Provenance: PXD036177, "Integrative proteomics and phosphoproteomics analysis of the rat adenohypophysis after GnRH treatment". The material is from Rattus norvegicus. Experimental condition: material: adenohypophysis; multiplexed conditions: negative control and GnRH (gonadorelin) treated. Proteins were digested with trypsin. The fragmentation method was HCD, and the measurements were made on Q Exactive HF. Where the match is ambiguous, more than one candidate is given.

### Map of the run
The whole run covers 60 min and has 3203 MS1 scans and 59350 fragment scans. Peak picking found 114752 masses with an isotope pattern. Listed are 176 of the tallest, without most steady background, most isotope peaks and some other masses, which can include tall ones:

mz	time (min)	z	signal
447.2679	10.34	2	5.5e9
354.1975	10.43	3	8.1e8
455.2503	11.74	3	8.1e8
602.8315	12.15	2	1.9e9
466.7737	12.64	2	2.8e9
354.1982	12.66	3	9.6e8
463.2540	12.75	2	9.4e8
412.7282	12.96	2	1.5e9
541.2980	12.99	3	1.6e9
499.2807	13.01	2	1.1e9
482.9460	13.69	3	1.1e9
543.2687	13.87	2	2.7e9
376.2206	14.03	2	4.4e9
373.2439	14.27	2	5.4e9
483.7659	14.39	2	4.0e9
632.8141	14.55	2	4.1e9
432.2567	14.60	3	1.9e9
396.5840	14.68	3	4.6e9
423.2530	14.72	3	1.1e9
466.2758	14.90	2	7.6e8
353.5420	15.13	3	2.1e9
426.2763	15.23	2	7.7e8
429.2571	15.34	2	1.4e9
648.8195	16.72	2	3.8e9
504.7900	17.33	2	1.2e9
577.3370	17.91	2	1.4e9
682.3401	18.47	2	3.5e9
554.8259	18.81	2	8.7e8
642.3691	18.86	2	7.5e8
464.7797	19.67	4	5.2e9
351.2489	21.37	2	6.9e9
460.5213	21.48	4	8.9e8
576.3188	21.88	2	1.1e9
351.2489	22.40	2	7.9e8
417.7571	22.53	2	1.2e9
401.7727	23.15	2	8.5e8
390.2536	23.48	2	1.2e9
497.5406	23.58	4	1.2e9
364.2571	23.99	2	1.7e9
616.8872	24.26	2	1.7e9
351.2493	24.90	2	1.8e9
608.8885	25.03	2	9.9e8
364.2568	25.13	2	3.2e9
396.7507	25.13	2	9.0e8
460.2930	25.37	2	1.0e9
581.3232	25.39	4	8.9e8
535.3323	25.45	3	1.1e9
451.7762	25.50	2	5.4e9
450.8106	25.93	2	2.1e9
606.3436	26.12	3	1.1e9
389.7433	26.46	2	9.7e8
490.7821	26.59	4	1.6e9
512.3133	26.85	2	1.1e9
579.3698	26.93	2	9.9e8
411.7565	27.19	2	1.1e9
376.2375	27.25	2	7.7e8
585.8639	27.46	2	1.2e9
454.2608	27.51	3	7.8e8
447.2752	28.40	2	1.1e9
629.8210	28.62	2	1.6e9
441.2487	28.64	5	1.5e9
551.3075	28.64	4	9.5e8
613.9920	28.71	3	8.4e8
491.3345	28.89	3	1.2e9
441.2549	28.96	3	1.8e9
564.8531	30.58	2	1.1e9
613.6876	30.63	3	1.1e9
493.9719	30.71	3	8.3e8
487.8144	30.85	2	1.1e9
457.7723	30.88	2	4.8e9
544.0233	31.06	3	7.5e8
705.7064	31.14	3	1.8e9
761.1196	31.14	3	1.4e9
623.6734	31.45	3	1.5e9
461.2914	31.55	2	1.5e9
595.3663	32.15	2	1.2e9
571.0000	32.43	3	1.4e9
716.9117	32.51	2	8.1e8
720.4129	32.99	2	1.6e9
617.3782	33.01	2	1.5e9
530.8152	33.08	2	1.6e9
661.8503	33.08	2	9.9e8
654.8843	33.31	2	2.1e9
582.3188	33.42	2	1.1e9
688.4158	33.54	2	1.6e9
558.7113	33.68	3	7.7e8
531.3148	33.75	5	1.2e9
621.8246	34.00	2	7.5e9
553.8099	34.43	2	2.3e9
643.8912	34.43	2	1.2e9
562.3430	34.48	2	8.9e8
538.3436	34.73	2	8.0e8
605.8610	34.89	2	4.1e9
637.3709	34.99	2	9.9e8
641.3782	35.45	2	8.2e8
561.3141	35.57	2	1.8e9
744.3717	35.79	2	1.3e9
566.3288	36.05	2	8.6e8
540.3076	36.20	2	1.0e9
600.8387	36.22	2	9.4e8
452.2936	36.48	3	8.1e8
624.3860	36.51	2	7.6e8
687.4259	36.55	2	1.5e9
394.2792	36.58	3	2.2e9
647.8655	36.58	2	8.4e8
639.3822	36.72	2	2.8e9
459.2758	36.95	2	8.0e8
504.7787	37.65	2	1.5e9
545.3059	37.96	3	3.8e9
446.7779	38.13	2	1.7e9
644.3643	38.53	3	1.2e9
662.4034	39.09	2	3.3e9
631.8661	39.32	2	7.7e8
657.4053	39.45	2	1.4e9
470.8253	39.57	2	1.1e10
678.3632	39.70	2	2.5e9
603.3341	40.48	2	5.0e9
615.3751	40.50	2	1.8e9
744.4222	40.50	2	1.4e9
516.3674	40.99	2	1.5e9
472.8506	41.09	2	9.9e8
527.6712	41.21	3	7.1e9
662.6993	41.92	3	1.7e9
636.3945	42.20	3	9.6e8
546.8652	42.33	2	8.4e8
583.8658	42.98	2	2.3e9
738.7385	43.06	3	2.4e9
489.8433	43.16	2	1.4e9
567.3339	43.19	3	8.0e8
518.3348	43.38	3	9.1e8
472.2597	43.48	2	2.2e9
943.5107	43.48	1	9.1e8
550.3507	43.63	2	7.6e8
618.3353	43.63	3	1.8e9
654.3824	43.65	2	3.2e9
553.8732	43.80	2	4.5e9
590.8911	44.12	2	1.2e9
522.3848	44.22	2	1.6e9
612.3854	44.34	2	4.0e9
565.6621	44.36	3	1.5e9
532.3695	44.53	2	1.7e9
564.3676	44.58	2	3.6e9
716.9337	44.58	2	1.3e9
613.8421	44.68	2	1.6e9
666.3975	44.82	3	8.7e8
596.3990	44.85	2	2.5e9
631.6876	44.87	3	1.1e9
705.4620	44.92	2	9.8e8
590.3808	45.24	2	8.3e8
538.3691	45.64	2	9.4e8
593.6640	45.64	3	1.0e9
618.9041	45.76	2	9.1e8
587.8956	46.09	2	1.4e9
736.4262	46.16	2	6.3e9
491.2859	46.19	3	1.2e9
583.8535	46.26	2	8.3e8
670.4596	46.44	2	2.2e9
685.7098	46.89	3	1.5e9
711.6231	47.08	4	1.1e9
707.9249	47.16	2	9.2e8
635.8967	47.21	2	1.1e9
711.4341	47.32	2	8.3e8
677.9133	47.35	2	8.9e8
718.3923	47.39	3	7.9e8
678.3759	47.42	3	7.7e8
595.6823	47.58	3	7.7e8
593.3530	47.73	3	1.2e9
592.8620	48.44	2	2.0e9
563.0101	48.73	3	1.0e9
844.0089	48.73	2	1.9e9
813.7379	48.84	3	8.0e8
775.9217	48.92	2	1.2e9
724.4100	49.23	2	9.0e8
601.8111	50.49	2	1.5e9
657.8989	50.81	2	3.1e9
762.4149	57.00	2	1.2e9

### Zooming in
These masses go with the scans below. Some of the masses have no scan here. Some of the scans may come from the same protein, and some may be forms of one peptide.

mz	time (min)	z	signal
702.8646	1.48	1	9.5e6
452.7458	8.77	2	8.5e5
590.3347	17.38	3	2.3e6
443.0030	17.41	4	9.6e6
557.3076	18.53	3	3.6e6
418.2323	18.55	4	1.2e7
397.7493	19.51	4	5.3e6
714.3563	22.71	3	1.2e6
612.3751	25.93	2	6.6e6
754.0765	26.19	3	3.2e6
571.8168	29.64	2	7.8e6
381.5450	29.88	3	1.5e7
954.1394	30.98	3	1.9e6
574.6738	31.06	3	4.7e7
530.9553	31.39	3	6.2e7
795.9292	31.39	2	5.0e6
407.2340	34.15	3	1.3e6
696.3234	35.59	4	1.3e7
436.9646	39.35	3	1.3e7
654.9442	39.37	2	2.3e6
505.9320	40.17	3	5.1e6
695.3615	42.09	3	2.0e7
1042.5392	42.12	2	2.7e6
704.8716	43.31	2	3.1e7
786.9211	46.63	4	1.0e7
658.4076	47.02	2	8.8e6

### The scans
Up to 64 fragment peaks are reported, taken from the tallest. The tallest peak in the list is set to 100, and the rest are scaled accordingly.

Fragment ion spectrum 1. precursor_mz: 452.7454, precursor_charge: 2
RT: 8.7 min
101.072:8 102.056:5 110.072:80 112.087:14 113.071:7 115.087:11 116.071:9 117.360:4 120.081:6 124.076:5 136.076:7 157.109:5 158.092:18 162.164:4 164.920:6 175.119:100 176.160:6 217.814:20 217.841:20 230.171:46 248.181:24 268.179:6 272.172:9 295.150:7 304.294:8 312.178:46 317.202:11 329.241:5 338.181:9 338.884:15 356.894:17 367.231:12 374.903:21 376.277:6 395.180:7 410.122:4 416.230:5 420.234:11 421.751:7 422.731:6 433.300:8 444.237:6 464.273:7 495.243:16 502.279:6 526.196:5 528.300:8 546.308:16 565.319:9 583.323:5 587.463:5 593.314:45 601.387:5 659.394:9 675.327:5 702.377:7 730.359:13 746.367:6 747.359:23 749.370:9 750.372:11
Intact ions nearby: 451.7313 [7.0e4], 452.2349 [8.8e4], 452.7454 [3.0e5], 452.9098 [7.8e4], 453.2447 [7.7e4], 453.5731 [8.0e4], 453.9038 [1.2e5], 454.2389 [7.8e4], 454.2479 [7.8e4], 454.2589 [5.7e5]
Peak identities: -
Leading candidate: no confident match

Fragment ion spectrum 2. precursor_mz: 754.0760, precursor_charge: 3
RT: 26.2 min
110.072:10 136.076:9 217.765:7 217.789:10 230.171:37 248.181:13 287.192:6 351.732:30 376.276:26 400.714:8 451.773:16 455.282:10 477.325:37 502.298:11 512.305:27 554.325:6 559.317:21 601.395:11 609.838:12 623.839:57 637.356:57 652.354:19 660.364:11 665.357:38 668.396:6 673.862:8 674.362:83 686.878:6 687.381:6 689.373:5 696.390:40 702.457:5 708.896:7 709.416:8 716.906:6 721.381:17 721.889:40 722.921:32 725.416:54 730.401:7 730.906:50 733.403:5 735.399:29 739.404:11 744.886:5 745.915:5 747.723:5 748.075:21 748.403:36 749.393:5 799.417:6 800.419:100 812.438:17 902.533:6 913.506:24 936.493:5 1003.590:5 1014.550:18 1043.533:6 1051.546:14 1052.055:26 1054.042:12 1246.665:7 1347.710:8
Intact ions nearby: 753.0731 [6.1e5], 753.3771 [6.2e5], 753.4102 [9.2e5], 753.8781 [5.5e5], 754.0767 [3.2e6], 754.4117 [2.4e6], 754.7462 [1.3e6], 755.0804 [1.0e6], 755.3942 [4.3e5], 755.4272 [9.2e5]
Peak identities: 376.276 y1; 477.325 y2; 637.356 y3; 800.419 y4; 400.714 y4^2; 913.506 y5; 1014.550 y6; 702.457 b2; 351.732 b2^2; 902.533 b4; 451.773 b4^2; 1003.590 b5; 502.298 b5^2; 559.317 b6^2; 1246.665 b7; 623.839 b7^2; 1347.710 b8; 674.362 b8^2; 730.906 b9^2; 812.438 b10^2; 665.357 b8-H2O^2; 748.075 precursor-H2O^3; 748.403 precursor-NH3^3; 136.076 imm. Y; 230.171 cleaved tag
Leading candidate: [TMT6plex]-K[TMT6plex]DAETNETIYC[Carbamidomethyl]TK[TMT6plex]
Confidence: high
Other possibilities: none
From: Ral GTPase-activating protein subunit alpha-1 (Ralgapa1, O55007)

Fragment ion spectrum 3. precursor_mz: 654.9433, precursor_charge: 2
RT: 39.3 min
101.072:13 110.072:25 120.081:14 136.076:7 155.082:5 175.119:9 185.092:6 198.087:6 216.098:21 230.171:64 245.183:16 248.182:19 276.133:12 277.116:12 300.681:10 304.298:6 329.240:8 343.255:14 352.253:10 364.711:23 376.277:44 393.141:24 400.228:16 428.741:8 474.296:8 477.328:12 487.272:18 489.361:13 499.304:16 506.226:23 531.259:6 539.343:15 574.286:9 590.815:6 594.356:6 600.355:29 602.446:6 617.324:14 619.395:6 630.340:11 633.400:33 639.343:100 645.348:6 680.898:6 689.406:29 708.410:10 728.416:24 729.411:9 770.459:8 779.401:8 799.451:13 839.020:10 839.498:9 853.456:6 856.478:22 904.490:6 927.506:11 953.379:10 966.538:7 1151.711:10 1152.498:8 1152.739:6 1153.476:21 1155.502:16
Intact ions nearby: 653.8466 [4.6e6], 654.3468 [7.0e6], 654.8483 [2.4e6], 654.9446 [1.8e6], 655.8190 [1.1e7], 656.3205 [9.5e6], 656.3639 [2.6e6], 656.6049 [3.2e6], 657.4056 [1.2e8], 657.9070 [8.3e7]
Peak identities: 376.277 y1; 489.361 y2; 602.446 y3; 594.356 b4; 110.072 imm. H; 230.171 cleaved tag
Leading candidate: [TMT6plex]-GIGHLLLK[TMT6plex]
Confidence: fairly high
Other possibilities: [TMT6plex]-ILNHLLK[TMT6plex] - very low
Different peptides fit this precursor.
From: D-glutamate cyclase, mitochondrial (Dglucy, D4A9W3)

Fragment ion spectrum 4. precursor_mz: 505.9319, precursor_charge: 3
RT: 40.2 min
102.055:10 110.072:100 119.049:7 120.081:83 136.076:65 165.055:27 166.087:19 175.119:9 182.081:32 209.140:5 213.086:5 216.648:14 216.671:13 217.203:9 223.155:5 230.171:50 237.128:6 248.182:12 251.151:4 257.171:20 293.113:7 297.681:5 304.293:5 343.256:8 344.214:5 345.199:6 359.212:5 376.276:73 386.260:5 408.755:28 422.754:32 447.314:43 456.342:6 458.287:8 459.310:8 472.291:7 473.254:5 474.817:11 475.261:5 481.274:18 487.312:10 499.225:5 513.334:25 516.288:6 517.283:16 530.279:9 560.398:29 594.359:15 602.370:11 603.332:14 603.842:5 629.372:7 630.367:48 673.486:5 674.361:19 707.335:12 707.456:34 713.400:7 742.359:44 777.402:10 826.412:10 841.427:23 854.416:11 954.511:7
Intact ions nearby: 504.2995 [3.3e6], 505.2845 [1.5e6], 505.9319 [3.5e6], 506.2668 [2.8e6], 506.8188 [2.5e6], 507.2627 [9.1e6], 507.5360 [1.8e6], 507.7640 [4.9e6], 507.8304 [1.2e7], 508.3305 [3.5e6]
Peak identities: 182.081 y1; 344.214 b1; 481.274 b2; 594.359 b3; 297.681 b3^2; 422.754 b5^2; 472.291 b6^2; 603.332 b8^2; 293.113 y2-H2O; 102.055 imm. E; 110.072 imm. H; 120.081 imm. F; 136.076 imm. Y; 230.171 cleaved tag
Leading candidate: [TMT6plex]-NHLLHVFDEY
Confidence: medium
Other possibilities: none
From: Annexin A4 (Anxa4, P55260), if the peptide is right

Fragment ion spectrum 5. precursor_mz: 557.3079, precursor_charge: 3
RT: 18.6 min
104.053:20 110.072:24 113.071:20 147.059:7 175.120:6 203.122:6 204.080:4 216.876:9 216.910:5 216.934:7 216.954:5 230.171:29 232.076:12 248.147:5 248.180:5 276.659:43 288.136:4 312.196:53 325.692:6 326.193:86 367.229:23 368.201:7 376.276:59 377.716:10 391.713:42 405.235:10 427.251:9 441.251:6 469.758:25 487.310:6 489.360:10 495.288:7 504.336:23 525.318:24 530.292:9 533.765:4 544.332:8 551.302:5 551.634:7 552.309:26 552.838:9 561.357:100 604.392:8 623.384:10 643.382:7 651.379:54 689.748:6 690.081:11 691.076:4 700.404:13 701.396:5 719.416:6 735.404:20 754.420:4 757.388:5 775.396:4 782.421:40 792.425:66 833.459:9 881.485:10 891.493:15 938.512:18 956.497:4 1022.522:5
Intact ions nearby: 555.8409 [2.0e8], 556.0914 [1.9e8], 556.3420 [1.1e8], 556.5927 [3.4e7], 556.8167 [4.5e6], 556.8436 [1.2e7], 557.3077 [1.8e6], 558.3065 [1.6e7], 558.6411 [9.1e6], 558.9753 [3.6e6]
Peak identities: 376.276 y1; 489.360 y2; 604.392 y3; 719.416 y4; 833.459 y5; 367.229 b1; 530.292 b2; 643.382 b3; 700.404 b4; 533.765 b7^2; 701.396 y4-H2O; 551.302 precursor-H2O^3; 551.634 precursor-NH3^3; 110.072 imm. H; 230.171 cleaved tag
Leading candidate: [TMT6plex]-HYLGHNDDIK[TMT6plex]
Confidence: high
Other possibilities: none
From: Echinoderm microtubule-associated protein-like 2 (Eml2, Q6P6T4)

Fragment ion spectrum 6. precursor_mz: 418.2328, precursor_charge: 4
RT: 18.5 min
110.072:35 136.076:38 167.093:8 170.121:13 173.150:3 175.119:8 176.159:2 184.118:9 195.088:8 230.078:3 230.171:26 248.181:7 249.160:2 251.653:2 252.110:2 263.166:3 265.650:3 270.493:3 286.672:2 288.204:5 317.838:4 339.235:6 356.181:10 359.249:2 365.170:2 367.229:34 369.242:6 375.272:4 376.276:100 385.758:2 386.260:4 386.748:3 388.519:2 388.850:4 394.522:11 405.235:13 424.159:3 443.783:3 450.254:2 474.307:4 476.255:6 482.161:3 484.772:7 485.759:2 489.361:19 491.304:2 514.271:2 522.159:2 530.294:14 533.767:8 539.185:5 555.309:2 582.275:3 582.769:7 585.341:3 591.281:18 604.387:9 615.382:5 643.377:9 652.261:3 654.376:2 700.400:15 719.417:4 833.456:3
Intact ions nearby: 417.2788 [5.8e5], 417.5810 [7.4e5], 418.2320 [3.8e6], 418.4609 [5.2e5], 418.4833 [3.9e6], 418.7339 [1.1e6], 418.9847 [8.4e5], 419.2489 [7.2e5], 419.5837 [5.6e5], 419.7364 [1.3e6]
Same neutral mass as scan 5, at another charge and at about the same time. Shared peaks include that scan's b3, b4, b7^2, y1, y2, y3, y4 and y5.
Peak identities: 376.276 y1; 489.361 y2; 604.387 y3; 719.417 y4; 833.456 y5; 485.759 y6^2; 514.271 y7^2; 367.229 b1; 184.118 b1^2; 530.294 b2; 265.650 b2^2; 643.377 b3; 700.400 b4; 476.255 b6^2; 317.838 b6^3; 533.767 b7^2; 356.181 b7^3; 591.281 b8^2; 394.522 b8^3; 359.249 y1-NH3; 582.275 b8-H2O^2; 582.769 b8-NH3^2; 339.235 a1; 615.382 a3; 167.093 int GH-CO; 195.088 int GH; 230.078 int ND; 252.110 int HN; 424.159 int GHND; 482.161 int HNDD; 110.072 imm. H; 136.076 imm. Y; 230.171 cleaved tag
Leading candidate: [TMT6plex]-HYLGHNDDIK[TMT6plex]
Confidence: high
Other possibilities: none
From: Echinoderm microtubule-associated protein-like 2 (Eml2, Q6P6T4)

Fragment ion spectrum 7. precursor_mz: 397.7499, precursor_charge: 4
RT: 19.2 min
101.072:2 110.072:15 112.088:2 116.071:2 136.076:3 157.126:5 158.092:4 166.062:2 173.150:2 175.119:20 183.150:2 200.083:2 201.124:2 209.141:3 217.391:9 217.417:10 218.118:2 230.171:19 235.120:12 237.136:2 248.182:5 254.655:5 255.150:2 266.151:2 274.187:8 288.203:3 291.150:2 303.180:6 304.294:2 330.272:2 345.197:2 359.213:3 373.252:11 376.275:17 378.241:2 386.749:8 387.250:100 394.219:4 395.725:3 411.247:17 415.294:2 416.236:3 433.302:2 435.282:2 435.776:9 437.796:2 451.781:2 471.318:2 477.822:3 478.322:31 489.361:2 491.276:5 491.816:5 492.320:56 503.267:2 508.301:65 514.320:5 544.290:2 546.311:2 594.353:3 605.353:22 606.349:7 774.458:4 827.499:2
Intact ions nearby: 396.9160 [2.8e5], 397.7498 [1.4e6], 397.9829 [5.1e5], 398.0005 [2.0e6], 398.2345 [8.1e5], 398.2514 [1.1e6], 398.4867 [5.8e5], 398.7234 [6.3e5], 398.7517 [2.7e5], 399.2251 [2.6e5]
Peak identities: 175.119 y1; 274.187 y2; 411.247 y3; 508.301 y4; 254.655 y4^2; 605.353 y5; 303.180 y5^2; 359.213 b1; 416.236 b2; 387.250 b3^2; 435.776 b4^2; 492.320 b5^2; 158.092 y1-NH3; 394.219 y3-NH3; 491.276 y4-NH3; 378.241 b3-H2O^2; 209.141 int HV-CO; 235.120 int PH; 237.136 int HV; 110.072 imm. H; 112.088 imm. R-NH3; 230.171 cleaved tag
Leading candidate: [TMT6plex]-EGK[TMT6plex]PLPPHVR
Confidence: high
Other possibilities: none
From: Echinoderm microtubule-associated protein-like 2 (Eml2, Q6P6T4)

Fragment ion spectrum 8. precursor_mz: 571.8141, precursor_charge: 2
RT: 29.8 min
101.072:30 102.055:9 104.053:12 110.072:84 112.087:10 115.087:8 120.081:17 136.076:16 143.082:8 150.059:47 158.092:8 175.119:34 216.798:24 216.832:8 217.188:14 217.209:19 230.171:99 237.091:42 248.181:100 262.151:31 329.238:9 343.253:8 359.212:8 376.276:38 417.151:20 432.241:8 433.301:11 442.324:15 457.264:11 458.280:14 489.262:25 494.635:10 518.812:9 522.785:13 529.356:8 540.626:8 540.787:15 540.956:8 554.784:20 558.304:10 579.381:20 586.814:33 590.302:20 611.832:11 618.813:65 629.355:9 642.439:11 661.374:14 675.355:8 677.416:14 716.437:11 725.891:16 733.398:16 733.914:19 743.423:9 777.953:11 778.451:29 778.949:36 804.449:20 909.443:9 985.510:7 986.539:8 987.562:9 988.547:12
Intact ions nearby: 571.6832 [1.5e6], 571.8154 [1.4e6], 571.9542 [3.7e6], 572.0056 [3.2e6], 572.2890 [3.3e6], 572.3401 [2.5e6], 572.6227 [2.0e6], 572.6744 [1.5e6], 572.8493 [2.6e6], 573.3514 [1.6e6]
Peak identities: 175.119 y1; 343.253 b1; 458.280 b2; 158.092 y1-NH3; 102.055 imm. E; 104.053 imm. M; 110.072 imm. H; 112.087 imm. R-NH3; 230.171 cleaved tag
Leading candidate: [TMT6plex]-IDLEHMR
Confidence: medium
Other possibilities: none
From: Ras-related protein Rab-28 (Rab28, P51158), if the peptide is right

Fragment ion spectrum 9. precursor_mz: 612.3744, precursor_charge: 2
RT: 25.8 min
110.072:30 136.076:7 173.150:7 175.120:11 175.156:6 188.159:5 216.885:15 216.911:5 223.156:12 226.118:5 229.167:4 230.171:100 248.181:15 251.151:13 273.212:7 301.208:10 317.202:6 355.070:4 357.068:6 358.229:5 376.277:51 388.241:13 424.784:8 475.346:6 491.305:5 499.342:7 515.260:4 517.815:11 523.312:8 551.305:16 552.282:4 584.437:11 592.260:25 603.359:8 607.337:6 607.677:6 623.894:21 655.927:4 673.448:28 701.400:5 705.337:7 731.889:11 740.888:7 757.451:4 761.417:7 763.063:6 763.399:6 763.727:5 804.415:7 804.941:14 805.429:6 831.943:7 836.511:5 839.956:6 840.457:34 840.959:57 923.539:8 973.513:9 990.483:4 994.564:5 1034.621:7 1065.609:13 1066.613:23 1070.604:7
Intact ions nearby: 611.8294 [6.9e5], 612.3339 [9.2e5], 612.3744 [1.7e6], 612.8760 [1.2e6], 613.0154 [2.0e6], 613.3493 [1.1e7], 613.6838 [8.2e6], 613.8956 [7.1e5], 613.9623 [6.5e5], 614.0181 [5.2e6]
Peak identities: 376.277 y1; 475.346 y2; 673.448 y4; 836.511 y5; 923.539 y6; 301.208 b1; 388.241 b2; 551.305 b3; 273.212 a1; 523.312 a3; 136.076 imm. Y; 230.171 cleaved tag
Leading candidate: [TMT6plex]-ASYPTVK[TMT6plex]
Confidence: high
Other possibilities: none
From: Ectonucleoside triphosphate diphosphohydrolase 1 (Entpd1, P97687)
Likely co-fragmented peptide: [TMT6plex]-SC[Carbamidomethyl]DLVGEK[TMT6plex]DK[TMT6plex] (3+, m/z 613.35): 491.305 y2; 592.260 b3; 804.415 b5; 990.483 b7; 1034.621 y5

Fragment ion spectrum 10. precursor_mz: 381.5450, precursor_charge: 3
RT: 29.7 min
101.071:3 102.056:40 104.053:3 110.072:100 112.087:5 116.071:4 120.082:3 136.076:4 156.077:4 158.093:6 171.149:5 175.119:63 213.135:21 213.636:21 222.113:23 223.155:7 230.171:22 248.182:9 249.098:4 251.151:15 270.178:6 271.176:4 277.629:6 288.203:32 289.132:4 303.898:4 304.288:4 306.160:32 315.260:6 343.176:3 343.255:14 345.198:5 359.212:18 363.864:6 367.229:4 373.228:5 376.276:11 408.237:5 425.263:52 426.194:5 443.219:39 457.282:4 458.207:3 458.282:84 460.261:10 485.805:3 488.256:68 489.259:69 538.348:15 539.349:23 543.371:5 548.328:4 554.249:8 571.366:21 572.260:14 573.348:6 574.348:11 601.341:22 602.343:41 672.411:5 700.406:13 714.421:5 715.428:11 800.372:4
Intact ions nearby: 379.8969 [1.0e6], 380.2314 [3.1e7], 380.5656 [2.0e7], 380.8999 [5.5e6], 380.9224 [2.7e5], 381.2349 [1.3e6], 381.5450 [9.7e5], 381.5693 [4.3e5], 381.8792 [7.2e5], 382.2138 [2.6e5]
Peak identities: 175.119 y1; 306.160 y2; 443.219 y3; 222.113 y3^2; 572.260 y4; 343.176 y5^2; 800.372 y6; 343.255 b1; 458.282 b2; 571.366 b3; 700.406 b4; 158.093 y1-NH3; 289.132 y2-NH3; 426.194 y3-NH3; 554.249 y4-H2O; 277.629 y4-H2O^2; 315.260 a1; 543.371 a3; 672.411 a4; 102.056 imm. E; 104.053 imm. M; 110.072 imm. H; 112.087 imm. R-NH3; 230.171 cleaved tag
Leading candidate: [TMT6plex]-IDLEHMR
Confidence: high
Other possibilities: none
From: Ras-related protein Rab-28 (Rab28, P51158)

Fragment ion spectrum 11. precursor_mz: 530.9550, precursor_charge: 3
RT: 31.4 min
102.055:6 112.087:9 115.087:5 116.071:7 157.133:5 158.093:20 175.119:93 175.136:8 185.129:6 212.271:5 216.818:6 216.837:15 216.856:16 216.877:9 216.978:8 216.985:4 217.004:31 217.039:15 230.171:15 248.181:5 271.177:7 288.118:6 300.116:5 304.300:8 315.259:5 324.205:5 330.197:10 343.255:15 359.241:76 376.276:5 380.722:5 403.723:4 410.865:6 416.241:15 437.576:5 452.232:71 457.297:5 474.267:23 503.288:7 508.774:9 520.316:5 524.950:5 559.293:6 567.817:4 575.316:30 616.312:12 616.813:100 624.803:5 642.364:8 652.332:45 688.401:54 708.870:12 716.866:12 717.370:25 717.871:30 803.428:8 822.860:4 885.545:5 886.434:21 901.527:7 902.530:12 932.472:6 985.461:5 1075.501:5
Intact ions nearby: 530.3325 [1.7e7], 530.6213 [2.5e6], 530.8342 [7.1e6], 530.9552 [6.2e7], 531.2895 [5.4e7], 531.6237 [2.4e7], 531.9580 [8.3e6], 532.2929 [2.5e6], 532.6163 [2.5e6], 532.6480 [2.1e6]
Peak identities: 175.119 y1; 359.241 y3; 474.267 y4; 575.316 y5; 688.401 y6; 803.428 y7; 932.472 y8; 624.803 y10^2; 343.255 b1; 503.288 b2; 330.197 b3^2; 452.232 b5^2; 508.774 b6^2; 559.293 b7^2; 616.813 b8^2; 652.332 b9^2; 708.870 b10^2; 158.093 y1-NH3; 271.177 y2-NH3; 642.364 b3-NH3; 886.434 b5-NH3; 315.259 a1; 524.950 precursor-H2O^3; 157.133 int AI-CO; 185.129 int AI; 288.118 int TDA; 102.055 imm. E; 112.087 imm. R-NH3; 230.171 cleaved tag
Leading candidate: [TMT6plex]-IC[Carbamidomethyl]REDLTDAIR
Confidence: high
Other possibilities: none
From: Similar to RIKEN cDNA 9330182L06 (Predicted), isoform CRA_a (Elapor2, A6K224)

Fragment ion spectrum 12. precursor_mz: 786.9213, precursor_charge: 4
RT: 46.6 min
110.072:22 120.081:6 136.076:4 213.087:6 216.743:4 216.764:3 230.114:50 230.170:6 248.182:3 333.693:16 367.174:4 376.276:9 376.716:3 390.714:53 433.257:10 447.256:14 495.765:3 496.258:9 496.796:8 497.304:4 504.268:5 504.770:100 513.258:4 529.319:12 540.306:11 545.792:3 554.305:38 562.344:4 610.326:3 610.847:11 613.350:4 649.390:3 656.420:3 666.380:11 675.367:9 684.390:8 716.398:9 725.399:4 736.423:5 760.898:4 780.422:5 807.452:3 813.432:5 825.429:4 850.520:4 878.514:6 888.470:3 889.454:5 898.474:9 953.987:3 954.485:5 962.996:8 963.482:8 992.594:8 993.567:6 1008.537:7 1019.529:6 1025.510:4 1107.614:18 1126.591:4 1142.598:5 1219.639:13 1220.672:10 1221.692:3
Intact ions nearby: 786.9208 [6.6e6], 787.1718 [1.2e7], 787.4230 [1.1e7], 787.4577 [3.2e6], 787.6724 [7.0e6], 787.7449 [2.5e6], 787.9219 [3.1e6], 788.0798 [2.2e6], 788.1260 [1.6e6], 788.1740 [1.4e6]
Peak identities: 376.276 y1; 992.594 y6; 496.796 y6^2; 1107.614 y7; 554.305 y7^2; 898.474 y13^2; 649.390 b5; 1221.692 b10; 675.367 b11^2; 889.454 b15^2; 1019.529 b17^2; 545.792 y7-NH3^2; 953.987 y14-NH3^2; 110.072 imm. H; 120.081 imm. F; 230.170 cleaved tag; 954.485 y14-NH3^2 iso1
Leading candidate: LIHERESSIRQLEADIM[Oxidation]DINEIFK[TMT6plex]
Confidence: very low
Other possibilities: none
From: Syntaxin-7 (Stx7, O70257), if the peptide is right

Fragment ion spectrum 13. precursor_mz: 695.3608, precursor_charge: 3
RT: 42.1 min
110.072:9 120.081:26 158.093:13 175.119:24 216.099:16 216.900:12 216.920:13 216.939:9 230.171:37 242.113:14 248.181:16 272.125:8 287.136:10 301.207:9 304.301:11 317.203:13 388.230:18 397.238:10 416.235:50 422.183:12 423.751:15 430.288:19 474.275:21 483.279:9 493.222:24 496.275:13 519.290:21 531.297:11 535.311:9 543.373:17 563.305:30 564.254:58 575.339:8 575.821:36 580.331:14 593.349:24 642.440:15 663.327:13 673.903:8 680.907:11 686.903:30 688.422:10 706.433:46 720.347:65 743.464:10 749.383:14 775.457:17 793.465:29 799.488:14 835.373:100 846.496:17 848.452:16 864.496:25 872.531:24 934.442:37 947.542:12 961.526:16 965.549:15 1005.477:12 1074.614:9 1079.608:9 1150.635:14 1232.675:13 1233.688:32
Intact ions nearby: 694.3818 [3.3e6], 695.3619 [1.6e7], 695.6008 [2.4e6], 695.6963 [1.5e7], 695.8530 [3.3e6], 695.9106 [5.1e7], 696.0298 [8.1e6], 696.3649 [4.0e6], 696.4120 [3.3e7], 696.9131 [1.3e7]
Peak identities: 175.119 y1; 422.183 y3; 493.222 y4; 564.254 y5; 663.327 y6; 720.347 y7; 835.373 y8; 934.442 y9; 1005.477 y10; 593.349 b3; 706.433 b4; 793.465 b5; 864.496 b6; 965.549 b7; 1079.608 b8; 1150.635 b9; 158.093 y1-NH3; 575.339 b3-H2O; 688.422 b4-H2O; 775.457 b5-H2O; 846.496 b6-H2O; 947.542 b7-H2O; 1232.675 b10-NH3; 216.099 int TN; 272.125 int VDG; 287.136 int ATN; 230.171 cleaved tag
Leading candidate: [TMT6plex]-IYSISATNAVDGVAASC[Carbamidomethyl]R
Confidence: high
Other possibilities: none
From: Similar to RIKEN cDNA 9330182L06 (Predicted), isoform CRA_a (Elapor2, A6K224)

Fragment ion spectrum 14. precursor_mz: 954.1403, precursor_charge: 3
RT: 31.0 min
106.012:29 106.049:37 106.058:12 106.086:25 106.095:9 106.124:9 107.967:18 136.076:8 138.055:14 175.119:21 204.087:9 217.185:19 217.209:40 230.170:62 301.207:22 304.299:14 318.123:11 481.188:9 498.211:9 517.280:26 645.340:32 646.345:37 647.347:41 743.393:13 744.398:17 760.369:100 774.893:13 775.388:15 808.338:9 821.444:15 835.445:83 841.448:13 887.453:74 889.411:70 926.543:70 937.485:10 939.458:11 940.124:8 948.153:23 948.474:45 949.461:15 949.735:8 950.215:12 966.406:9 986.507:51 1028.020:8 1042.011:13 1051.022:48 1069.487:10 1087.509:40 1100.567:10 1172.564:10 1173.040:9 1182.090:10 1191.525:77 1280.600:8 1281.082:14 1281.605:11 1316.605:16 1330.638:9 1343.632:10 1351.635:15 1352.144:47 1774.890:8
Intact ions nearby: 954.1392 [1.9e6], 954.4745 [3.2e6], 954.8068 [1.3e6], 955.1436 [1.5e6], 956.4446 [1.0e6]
Peak identities: 175.119 y1; 498.211 y3; 808.338 y5; 966.406 y7; 1191.525 y9; 774.893 y10^2; 887.453 y12^2; 986.507 y14^2; 1051.022 y15^2; 1172.564 y17^2; 1280.600 y19^2; 301.207 b1; 517.280 b3; 645.340 b4; 760.369 b5; 889.411 b6; 1087.509 b8; 835.445 b11^2; 1100.567 b16^2; 1182.090 b17^2; 1343.632 b19^2; 318.123 y2-NH3; 481.188 y3-NH3; 1042.011 y15-H2O^2; 1069.487 b8-H2O; 948.474 precursor-NH3^3; 136.076 imm. Y; 230.170 cleaved tag; 775.388 y10^2 iso1
Leading candidate: [TMT6plex]-ASEQDEPTPQK[TMT6plex]PQSAFYYC[Carbamidomethyl]R
Confidence: high
Other possibilities: none
From: Ral GTPase-activating protein subunit alpha-1 (Ralgapa1, O55007)

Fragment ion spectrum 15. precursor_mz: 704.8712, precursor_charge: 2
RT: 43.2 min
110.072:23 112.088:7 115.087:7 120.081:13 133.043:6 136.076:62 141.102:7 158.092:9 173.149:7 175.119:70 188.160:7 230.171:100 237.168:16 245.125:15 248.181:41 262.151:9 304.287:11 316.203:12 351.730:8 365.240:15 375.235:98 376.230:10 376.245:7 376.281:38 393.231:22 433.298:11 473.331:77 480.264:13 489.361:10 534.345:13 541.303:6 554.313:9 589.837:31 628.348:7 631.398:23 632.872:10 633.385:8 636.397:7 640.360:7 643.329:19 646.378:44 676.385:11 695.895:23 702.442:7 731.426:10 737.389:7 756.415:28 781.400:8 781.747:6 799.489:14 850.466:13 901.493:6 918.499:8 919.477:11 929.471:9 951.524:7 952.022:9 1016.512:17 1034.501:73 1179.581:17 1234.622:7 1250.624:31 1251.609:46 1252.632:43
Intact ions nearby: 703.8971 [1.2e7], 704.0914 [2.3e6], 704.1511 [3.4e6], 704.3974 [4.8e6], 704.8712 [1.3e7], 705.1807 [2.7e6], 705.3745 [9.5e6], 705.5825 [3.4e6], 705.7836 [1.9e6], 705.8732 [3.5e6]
Peak identities: 175.119 y1; 262.151 y2; 375.235 y3; 929.471 y7; 1016.512 y8; 393.231 b1; 480.264 b2; 643.329 b3; 756.415 b4; 919.477 b5; 1034.501 b6; 1234.622 b8; 158.092 y1-NH3; 245.125 y2-NH3; 365.240 a1; 112.088 imm. R-NH3; 136.076 imm. Y; 230.171 cleaved tag
Leading candidate: [TMT6plex]-YSYLYDLSR
Confidence: high
Other possibilities: none
From: NBAS subunit of NRZ tethering complex (Nbas, F1M0U5)

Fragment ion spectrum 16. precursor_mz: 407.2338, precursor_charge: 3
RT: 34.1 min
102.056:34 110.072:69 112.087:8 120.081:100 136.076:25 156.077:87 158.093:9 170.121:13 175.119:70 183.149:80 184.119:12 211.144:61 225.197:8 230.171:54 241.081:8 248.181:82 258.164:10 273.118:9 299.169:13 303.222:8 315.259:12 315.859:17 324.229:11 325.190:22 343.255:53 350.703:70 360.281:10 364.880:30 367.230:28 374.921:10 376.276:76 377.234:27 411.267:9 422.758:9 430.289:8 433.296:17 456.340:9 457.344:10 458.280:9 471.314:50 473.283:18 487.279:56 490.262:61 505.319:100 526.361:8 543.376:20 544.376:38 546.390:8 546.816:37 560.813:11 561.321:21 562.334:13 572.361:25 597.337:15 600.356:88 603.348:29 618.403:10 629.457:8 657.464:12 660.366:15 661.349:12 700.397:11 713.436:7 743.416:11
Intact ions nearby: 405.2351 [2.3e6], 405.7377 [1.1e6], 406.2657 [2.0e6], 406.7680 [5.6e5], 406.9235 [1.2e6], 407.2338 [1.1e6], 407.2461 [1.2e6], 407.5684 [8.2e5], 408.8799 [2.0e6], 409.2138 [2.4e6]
Peak identities: 175.119 y1; 490.262 y4; 471.314 b2; 572.361 b3; 158.093 y1-NH3; 544.376 a3; 112.087 imm. R-NH3; 230.171 cleaved tag
Leading candidate: [TMT6plex]-QITSADTVR
Confidence: fairly high
Other possibilities: none
From: Echinoderm microtubule-associated protein-like 2 (Eml2, Q6P6T4)

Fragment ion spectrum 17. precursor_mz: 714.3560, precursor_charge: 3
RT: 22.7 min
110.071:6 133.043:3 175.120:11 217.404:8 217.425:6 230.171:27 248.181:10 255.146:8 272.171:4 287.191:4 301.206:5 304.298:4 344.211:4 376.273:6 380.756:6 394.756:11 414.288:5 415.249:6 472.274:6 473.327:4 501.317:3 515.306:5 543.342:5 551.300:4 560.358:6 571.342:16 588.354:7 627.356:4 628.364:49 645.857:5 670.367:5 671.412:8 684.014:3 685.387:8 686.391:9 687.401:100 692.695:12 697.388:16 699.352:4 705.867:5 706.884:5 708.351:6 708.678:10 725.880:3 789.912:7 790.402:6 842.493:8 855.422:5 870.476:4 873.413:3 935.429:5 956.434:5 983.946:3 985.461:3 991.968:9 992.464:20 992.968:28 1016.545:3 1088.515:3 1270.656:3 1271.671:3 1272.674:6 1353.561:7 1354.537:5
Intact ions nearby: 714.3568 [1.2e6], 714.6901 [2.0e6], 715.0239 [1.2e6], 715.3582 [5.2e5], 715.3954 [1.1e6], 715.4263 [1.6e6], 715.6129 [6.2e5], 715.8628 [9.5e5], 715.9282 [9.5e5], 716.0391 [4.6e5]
Peak identities: 175.120 y1; 272.171 y2; 1353.561 y11; 394.756 b3^2; 515.306 b6^2; 645.857 b8^2; 725.880 b9^2; 789.912 b10^2; 855.422 b11^2; 935.429 b12^2; 255.146 y2-NH3; 708.351 precursor-H2O^3; 708.678 precursor-NH3^3; 133.043 imm. C(cam); 230.171 cleaved tag
Leading candidate: [TMT6plex]-SNK[TMT6plex]PGSFNC[Carbamidomethyl]QMC[Carbamidomethyl]PR
Confidence: high
Other possibilities: none
From: Similar to RIKEN cDNA 9330182L06 (Predicted), isoform CRA_a (Elapor2, A6K224)

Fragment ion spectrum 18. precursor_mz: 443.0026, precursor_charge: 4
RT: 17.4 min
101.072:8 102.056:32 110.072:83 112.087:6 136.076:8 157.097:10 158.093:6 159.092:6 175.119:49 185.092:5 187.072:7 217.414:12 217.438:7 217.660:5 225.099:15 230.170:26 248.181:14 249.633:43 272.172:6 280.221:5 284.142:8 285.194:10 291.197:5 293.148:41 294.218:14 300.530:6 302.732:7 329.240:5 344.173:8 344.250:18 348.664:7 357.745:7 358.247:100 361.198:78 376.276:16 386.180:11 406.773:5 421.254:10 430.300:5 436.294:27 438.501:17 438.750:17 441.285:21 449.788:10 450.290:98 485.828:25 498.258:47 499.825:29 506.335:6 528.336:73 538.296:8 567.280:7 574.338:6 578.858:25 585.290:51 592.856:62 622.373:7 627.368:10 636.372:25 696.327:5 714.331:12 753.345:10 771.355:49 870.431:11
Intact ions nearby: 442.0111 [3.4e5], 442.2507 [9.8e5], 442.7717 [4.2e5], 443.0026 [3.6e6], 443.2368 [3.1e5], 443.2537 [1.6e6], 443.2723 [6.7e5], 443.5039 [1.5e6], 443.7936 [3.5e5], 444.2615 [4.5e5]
Peak identities: 175.119 y1; 361.198 y2; 498.258 y3; 249.633 y3^2; 585.290 y4; 293.148 y4^2; 714.331 y5; 771.355 y6; 386.180 y6^2; 870.431 y7; 294.218 b1^2; 358.247 b2^2; 406.773 b3^2; 450.290 b4^2; 499.825 b5^2; 528.336 b6^2; 592.856 b7^2; 636.372 b8^2; 158.093 y1-NH3; 344.173 y2-NH3; 567.280 y4-H2O; 284.142 y4-H2O^2; 696.327 y5-H2O; 348.664 y5-H2O^2; 753.345 y6-H2O; 441.285 b4-H2O^2; 627.368 b8-H2O^2; 438.501 precursor-H2O^4; 438.750 precursor-NH3^4; 157.097 int VG; 185.092 int PS; 187.072 int GE; 225.099 int SH; 101.072 imm. Q; 102.056 imm. E; 110.072 imm. H; 112.087 imm. R-NH3; 159.092 imm. W; 230.170 cleaved tag
Leading candidate: [TMT6plex]-K[TMT6plex]QPSVGESHWR
Confidence: high
Other possibilities: none
From: NBAS subunit of NRZ tethering complex (Nbas, F1M0U5)

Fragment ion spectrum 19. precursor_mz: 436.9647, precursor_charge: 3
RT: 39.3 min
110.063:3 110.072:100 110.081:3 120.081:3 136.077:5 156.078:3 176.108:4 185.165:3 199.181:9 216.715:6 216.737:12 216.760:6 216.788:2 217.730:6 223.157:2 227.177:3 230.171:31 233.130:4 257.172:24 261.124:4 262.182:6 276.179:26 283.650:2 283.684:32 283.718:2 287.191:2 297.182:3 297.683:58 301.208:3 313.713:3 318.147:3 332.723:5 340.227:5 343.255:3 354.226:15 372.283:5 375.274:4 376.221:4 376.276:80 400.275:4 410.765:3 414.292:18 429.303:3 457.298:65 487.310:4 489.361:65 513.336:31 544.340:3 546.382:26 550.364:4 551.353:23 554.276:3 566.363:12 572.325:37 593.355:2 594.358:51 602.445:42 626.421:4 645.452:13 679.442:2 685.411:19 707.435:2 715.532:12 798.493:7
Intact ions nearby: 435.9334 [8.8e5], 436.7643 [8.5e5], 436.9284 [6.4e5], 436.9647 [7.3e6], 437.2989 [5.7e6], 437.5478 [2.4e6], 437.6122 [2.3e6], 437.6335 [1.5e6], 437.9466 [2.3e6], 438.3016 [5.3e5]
The same neutral mass as scan 3, in a different charge state and at about the same time. Shared peaks include scan 3's b4, y1, y2 and y3.
Peak identities: 376.276 y1; 489.361 y2; 602.445 y3; 715.532 y4; 287.191 b1; 400.275 b2; 457.298 b3; 594.358 b4; 297.683 b4^2; 707.435 b5; 354.226 b5^2; 410.765 b6^2; 372.283 a2; 429.303 a3; 566.363 a4; 199.181 int LL-CO; 227.177 int LL; 110.072 imm. H; 230.171 cleaved tag
Leading candidate: [TMT6plex]-GIGHLLLK[TMT6plex]
Confidence: high
Other possibilities: none
From: D-glutamate cyclase, mitochondrial (Dglucy, D4A9W3)

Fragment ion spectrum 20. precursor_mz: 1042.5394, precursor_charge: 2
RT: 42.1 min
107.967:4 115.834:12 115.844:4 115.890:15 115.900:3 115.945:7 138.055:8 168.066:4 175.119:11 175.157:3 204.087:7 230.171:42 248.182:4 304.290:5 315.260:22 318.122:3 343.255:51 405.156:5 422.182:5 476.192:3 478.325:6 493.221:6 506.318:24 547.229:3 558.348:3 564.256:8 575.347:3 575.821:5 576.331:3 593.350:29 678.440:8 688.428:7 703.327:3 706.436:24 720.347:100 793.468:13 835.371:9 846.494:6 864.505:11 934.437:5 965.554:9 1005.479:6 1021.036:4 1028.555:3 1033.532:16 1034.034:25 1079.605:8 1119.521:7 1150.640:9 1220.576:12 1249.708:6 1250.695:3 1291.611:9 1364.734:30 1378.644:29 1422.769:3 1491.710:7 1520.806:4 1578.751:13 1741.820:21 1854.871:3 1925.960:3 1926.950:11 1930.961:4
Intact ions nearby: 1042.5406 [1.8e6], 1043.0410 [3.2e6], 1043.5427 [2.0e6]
The same neutral mass as scan 13, at another charge and at about the same time. Shared peaks include scan 13's y1, y3, y4, y5, y7, y8, y9 and y10.
Peak identities: 175.119 y1; 422.182 y3; 493.221 y4; 564.256 y5; 720.347 y7; 835.371 y8; 934.437 y9; 1005.479 y10; 1119.521 y11; 1220.576 y12; 1291.611 y13; 1378.644 y14; 1491.710 y15; 1578.751 y16; 1741.820 y17; 343.255 b1; 506.318 b2; 593.350 b3; 706.436 b4; 793.468 b5; 864.505 b6; 965.554 b7; 1079.605 b8; 1150.640 b9; 1249.708 b10; 1364.734 b11; 1520.806 b13; 318.122 y2-NH3; 405.156 y3-NH3; 476.192 y4-NH3; 547.229 y5-NH3; 703.327 y7-NH3; 575.347 b3-H2O; 688.428 b4-H2O; 846.494 b6-H2O; 315.260 a1; 478.325 a2; 678.440 a4; 1033.532 precursor-H2O^2; 1034.034 precursor-NH3^2; 230.171 cleaved tag
Leading candidate: [TMT6plex]-IYSISATNAVDGVAASC[Carbamidomethyl]R
Confidence: high
Other possibilities: none
From: Similar to RIKEN cDNA 9330182L06 (Predicted), isoform CRA_a (Elapor2, A6K224)

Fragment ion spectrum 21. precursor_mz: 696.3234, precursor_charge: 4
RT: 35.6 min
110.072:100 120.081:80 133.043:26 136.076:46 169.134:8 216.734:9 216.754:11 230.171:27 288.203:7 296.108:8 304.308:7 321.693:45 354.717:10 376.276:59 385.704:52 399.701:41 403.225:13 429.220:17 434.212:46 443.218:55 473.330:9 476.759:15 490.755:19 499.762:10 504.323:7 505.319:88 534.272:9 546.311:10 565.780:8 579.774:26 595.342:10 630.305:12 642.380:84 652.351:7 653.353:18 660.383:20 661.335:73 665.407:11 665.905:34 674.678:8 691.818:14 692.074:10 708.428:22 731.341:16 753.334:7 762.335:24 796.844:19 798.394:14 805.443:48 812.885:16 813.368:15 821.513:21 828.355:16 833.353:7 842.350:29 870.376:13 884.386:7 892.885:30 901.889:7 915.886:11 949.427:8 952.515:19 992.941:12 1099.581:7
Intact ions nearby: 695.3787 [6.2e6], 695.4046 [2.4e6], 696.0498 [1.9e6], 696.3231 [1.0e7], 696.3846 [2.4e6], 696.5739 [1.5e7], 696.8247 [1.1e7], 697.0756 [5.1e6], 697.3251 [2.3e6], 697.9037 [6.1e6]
Peak identities: 376.276 y1; 505.319 y2; 642.380 y3; 321.693 y3^2; 805.443 y4; 403.225 y4^2; 952.515 y5; 476.759 y5^2; 1099.581 y6; 630.305 y7^2; 731.341 y9^2; 892.885 y11^2; 949.427 y12^2; 992.941 y13^2; 546.311 b3; 661.335 b4; 798.394 b5; 399.701 b5^2; 443.218 b6^2; 499.762 b7^2; 579.774 b8^2; 762.335 b11^2; 842.350 b12^2; 915.886 b13^2; 434.212 b6-H2O^2; 490.755 b7-H2O^2; 753.334 b11-H2O^2; 833.353 b12-H2O^2; 691.818 precursor-H2O^4; 692.074 precursor-NH3^4; 110.072 imm. H; 120.081 imm. F; 133.043 imm. C(cam); 136.076 imm. Y; 230.171 cleaved tag
Leading candidate: [TMT6plex]-STQDHSLC[Carbamidomethyl]YSDC[Carbamidomethyl]FFYHEK[TMT6plex]
Confidence: high
Other possibilities: none
From: Similar to RIKEN cDNA 9330182L06 (Predicted), isoform CRA_a (Elapor2, A6K224)

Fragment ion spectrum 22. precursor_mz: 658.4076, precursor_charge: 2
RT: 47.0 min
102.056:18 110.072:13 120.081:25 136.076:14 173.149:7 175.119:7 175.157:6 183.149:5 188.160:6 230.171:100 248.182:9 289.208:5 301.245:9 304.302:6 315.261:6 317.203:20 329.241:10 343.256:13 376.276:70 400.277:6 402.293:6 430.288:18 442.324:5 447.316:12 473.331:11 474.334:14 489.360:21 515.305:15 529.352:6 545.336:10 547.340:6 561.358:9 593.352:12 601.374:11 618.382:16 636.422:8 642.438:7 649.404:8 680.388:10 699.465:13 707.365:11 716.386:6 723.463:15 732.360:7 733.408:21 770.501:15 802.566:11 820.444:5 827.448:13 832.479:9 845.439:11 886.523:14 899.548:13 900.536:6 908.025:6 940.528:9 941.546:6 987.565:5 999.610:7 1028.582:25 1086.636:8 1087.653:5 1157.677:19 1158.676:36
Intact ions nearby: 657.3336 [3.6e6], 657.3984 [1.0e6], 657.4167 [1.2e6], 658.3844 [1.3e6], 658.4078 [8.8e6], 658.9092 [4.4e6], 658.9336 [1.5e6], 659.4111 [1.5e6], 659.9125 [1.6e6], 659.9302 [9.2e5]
Peak identities: 376.276 y1; 489.360 y2; 636.422 y3; 723.463 y4; 886.523 y5; 999.610 y6; 317.203 b1; 430.288 b2; 593.352 b3; 680.388 b4; 827.448 b5; 940.528 b6; 289.208 a1; 402.293 a2; 649.404 precursor-H2O^2; 120.081 imm. F; 136.076 imm. Y; 230.171 cleaved tag
Leading candidate: [TMT6plex]-SLYSFIK[TMT6plex]
Confidence: high
Other possibilities: none
From: Annexin A4 (Anxa4, P55260)

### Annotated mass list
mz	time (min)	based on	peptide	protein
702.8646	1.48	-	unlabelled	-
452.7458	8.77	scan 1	unlabelled	-
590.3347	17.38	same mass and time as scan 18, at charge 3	[TMT6plex]-K[TMT6plex]QPSVGESHWR	Nbas
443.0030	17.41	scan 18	[TMT6plex]-K[TMT6plex]QPSVGESHWR	Nbas
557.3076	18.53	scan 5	[TMT6plex]-HYLGHNDDIK[TMT6plex]	Eml2
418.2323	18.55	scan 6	[TMT6plex]-HYLGHNDDIK[TMT6plex]	Eml2
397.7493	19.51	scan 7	[TMT6plex]-EGK[TMT6plex]PLPPHVR	Eml2
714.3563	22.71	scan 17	[TMT6plex]-SNK[TMT6plex]PGSFNC[Carbamidomethyl]QMC[Carbamidomethyl]PR	Elapor2
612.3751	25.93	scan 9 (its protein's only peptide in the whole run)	[TMT6plex]-ASYPTVK[TMT6plex]	Entpd1 (rests on one peptide)
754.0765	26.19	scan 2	[TMT6plex]-K[TMT6plex]DAETNETIYC[Carbamidomethyl]TK[TMT6plex]	Ralgapa1
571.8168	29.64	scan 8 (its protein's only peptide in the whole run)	[TMT6plex]-IDLEHMR (uncertain)	Rab28, if the peptide is right (rests on one peptide)
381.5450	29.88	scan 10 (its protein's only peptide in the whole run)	[TMT6plex]-IDLEHMR	Rab28 (rests on one peptide)
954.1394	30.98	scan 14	[TMT6plex]-ASEQDEPTPQK[TMT6plex]PQSAFYYC[Carbamidomethyl]R	Ralgapa1
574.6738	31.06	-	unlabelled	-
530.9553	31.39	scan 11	[TMT6plex]-IC[Carbamidomethyl]REDLTDAIR	Elapor2
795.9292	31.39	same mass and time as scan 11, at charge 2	[TMT6plex]-IC[Carbamidomethyl]REDLTDAIR	Elapor2
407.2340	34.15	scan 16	[TMT6plex]-QITSADTVR	Eml2
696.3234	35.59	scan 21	[TMT6plex]-STQDHSLC[Carbamidomethyl]YSDC[Carbamidomethyl]FFYHEK[TMT6plex]	Elapor2
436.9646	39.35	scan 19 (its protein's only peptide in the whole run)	[TMT6plex]-GIGHLLLK[TMT6plex]	Dglucy (rests on one peptide)
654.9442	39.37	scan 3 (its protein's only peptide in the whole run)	[TMT6plex]-GIGHLLLK[TMT6plex]	Dglucy (rests on one peptide)
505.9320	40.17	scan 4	[TMT6plex]-NHLLHVFDEY (uncertain)	Anxa4, if the peptide is right
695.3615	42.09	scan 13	[TMT6plex]-IYSISATNAVDGVAASC[Carbamidomethyl]R	Elapor2
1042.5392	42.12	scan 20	[TMT6plex]-IYSISATNAVDGVAASC[Carbamidomethyl]R	Elapor2
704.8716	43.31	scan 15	[TMT6plex]-YSYLYDLSR	Nbas
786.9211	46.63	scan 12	LIHERESSIRQLEADIM[Oxidation]DINEIFK[TMT6plex] (only a guess)	Stx7, if the peptide is right
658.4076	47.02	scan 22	[TMT6plex]-SLYSFIK[TMT6plex]	Anxa4

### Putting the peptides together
- Scans 2 and 14: 2 peptides of Ral GTPase-activating protein subunit alpha-1 (Ralgapa1, O55007). These scans cover residues 283-295 and 1746-1765 of its 2035 residues.
- Scans 5, 6, 7 and 16: 3 peptides of Echinoderm microtubule-associated protein-like 2 (Eml2, Q6P6T4). These scans cover residues 100-109, 131-140 and 540-548 of its 649 residues.
- Scans 11, 13, 17, 20 and 21: 4 peptides of Similar to RIKEN cDNA 9330182L06 (Predicted), isoform CRA_a (Elapor2, A6K224). These scans cover residues 298-311, 374-384, 587-604 and 662-679 of its 1027 residues.
- Scans 15 and 18: 2 peptides of NBAS subunit of NRZ tethering complex (Nbas, F1M0U5). These scans cover residues 1120-1130 and 2009-2017 of its 2393 residues.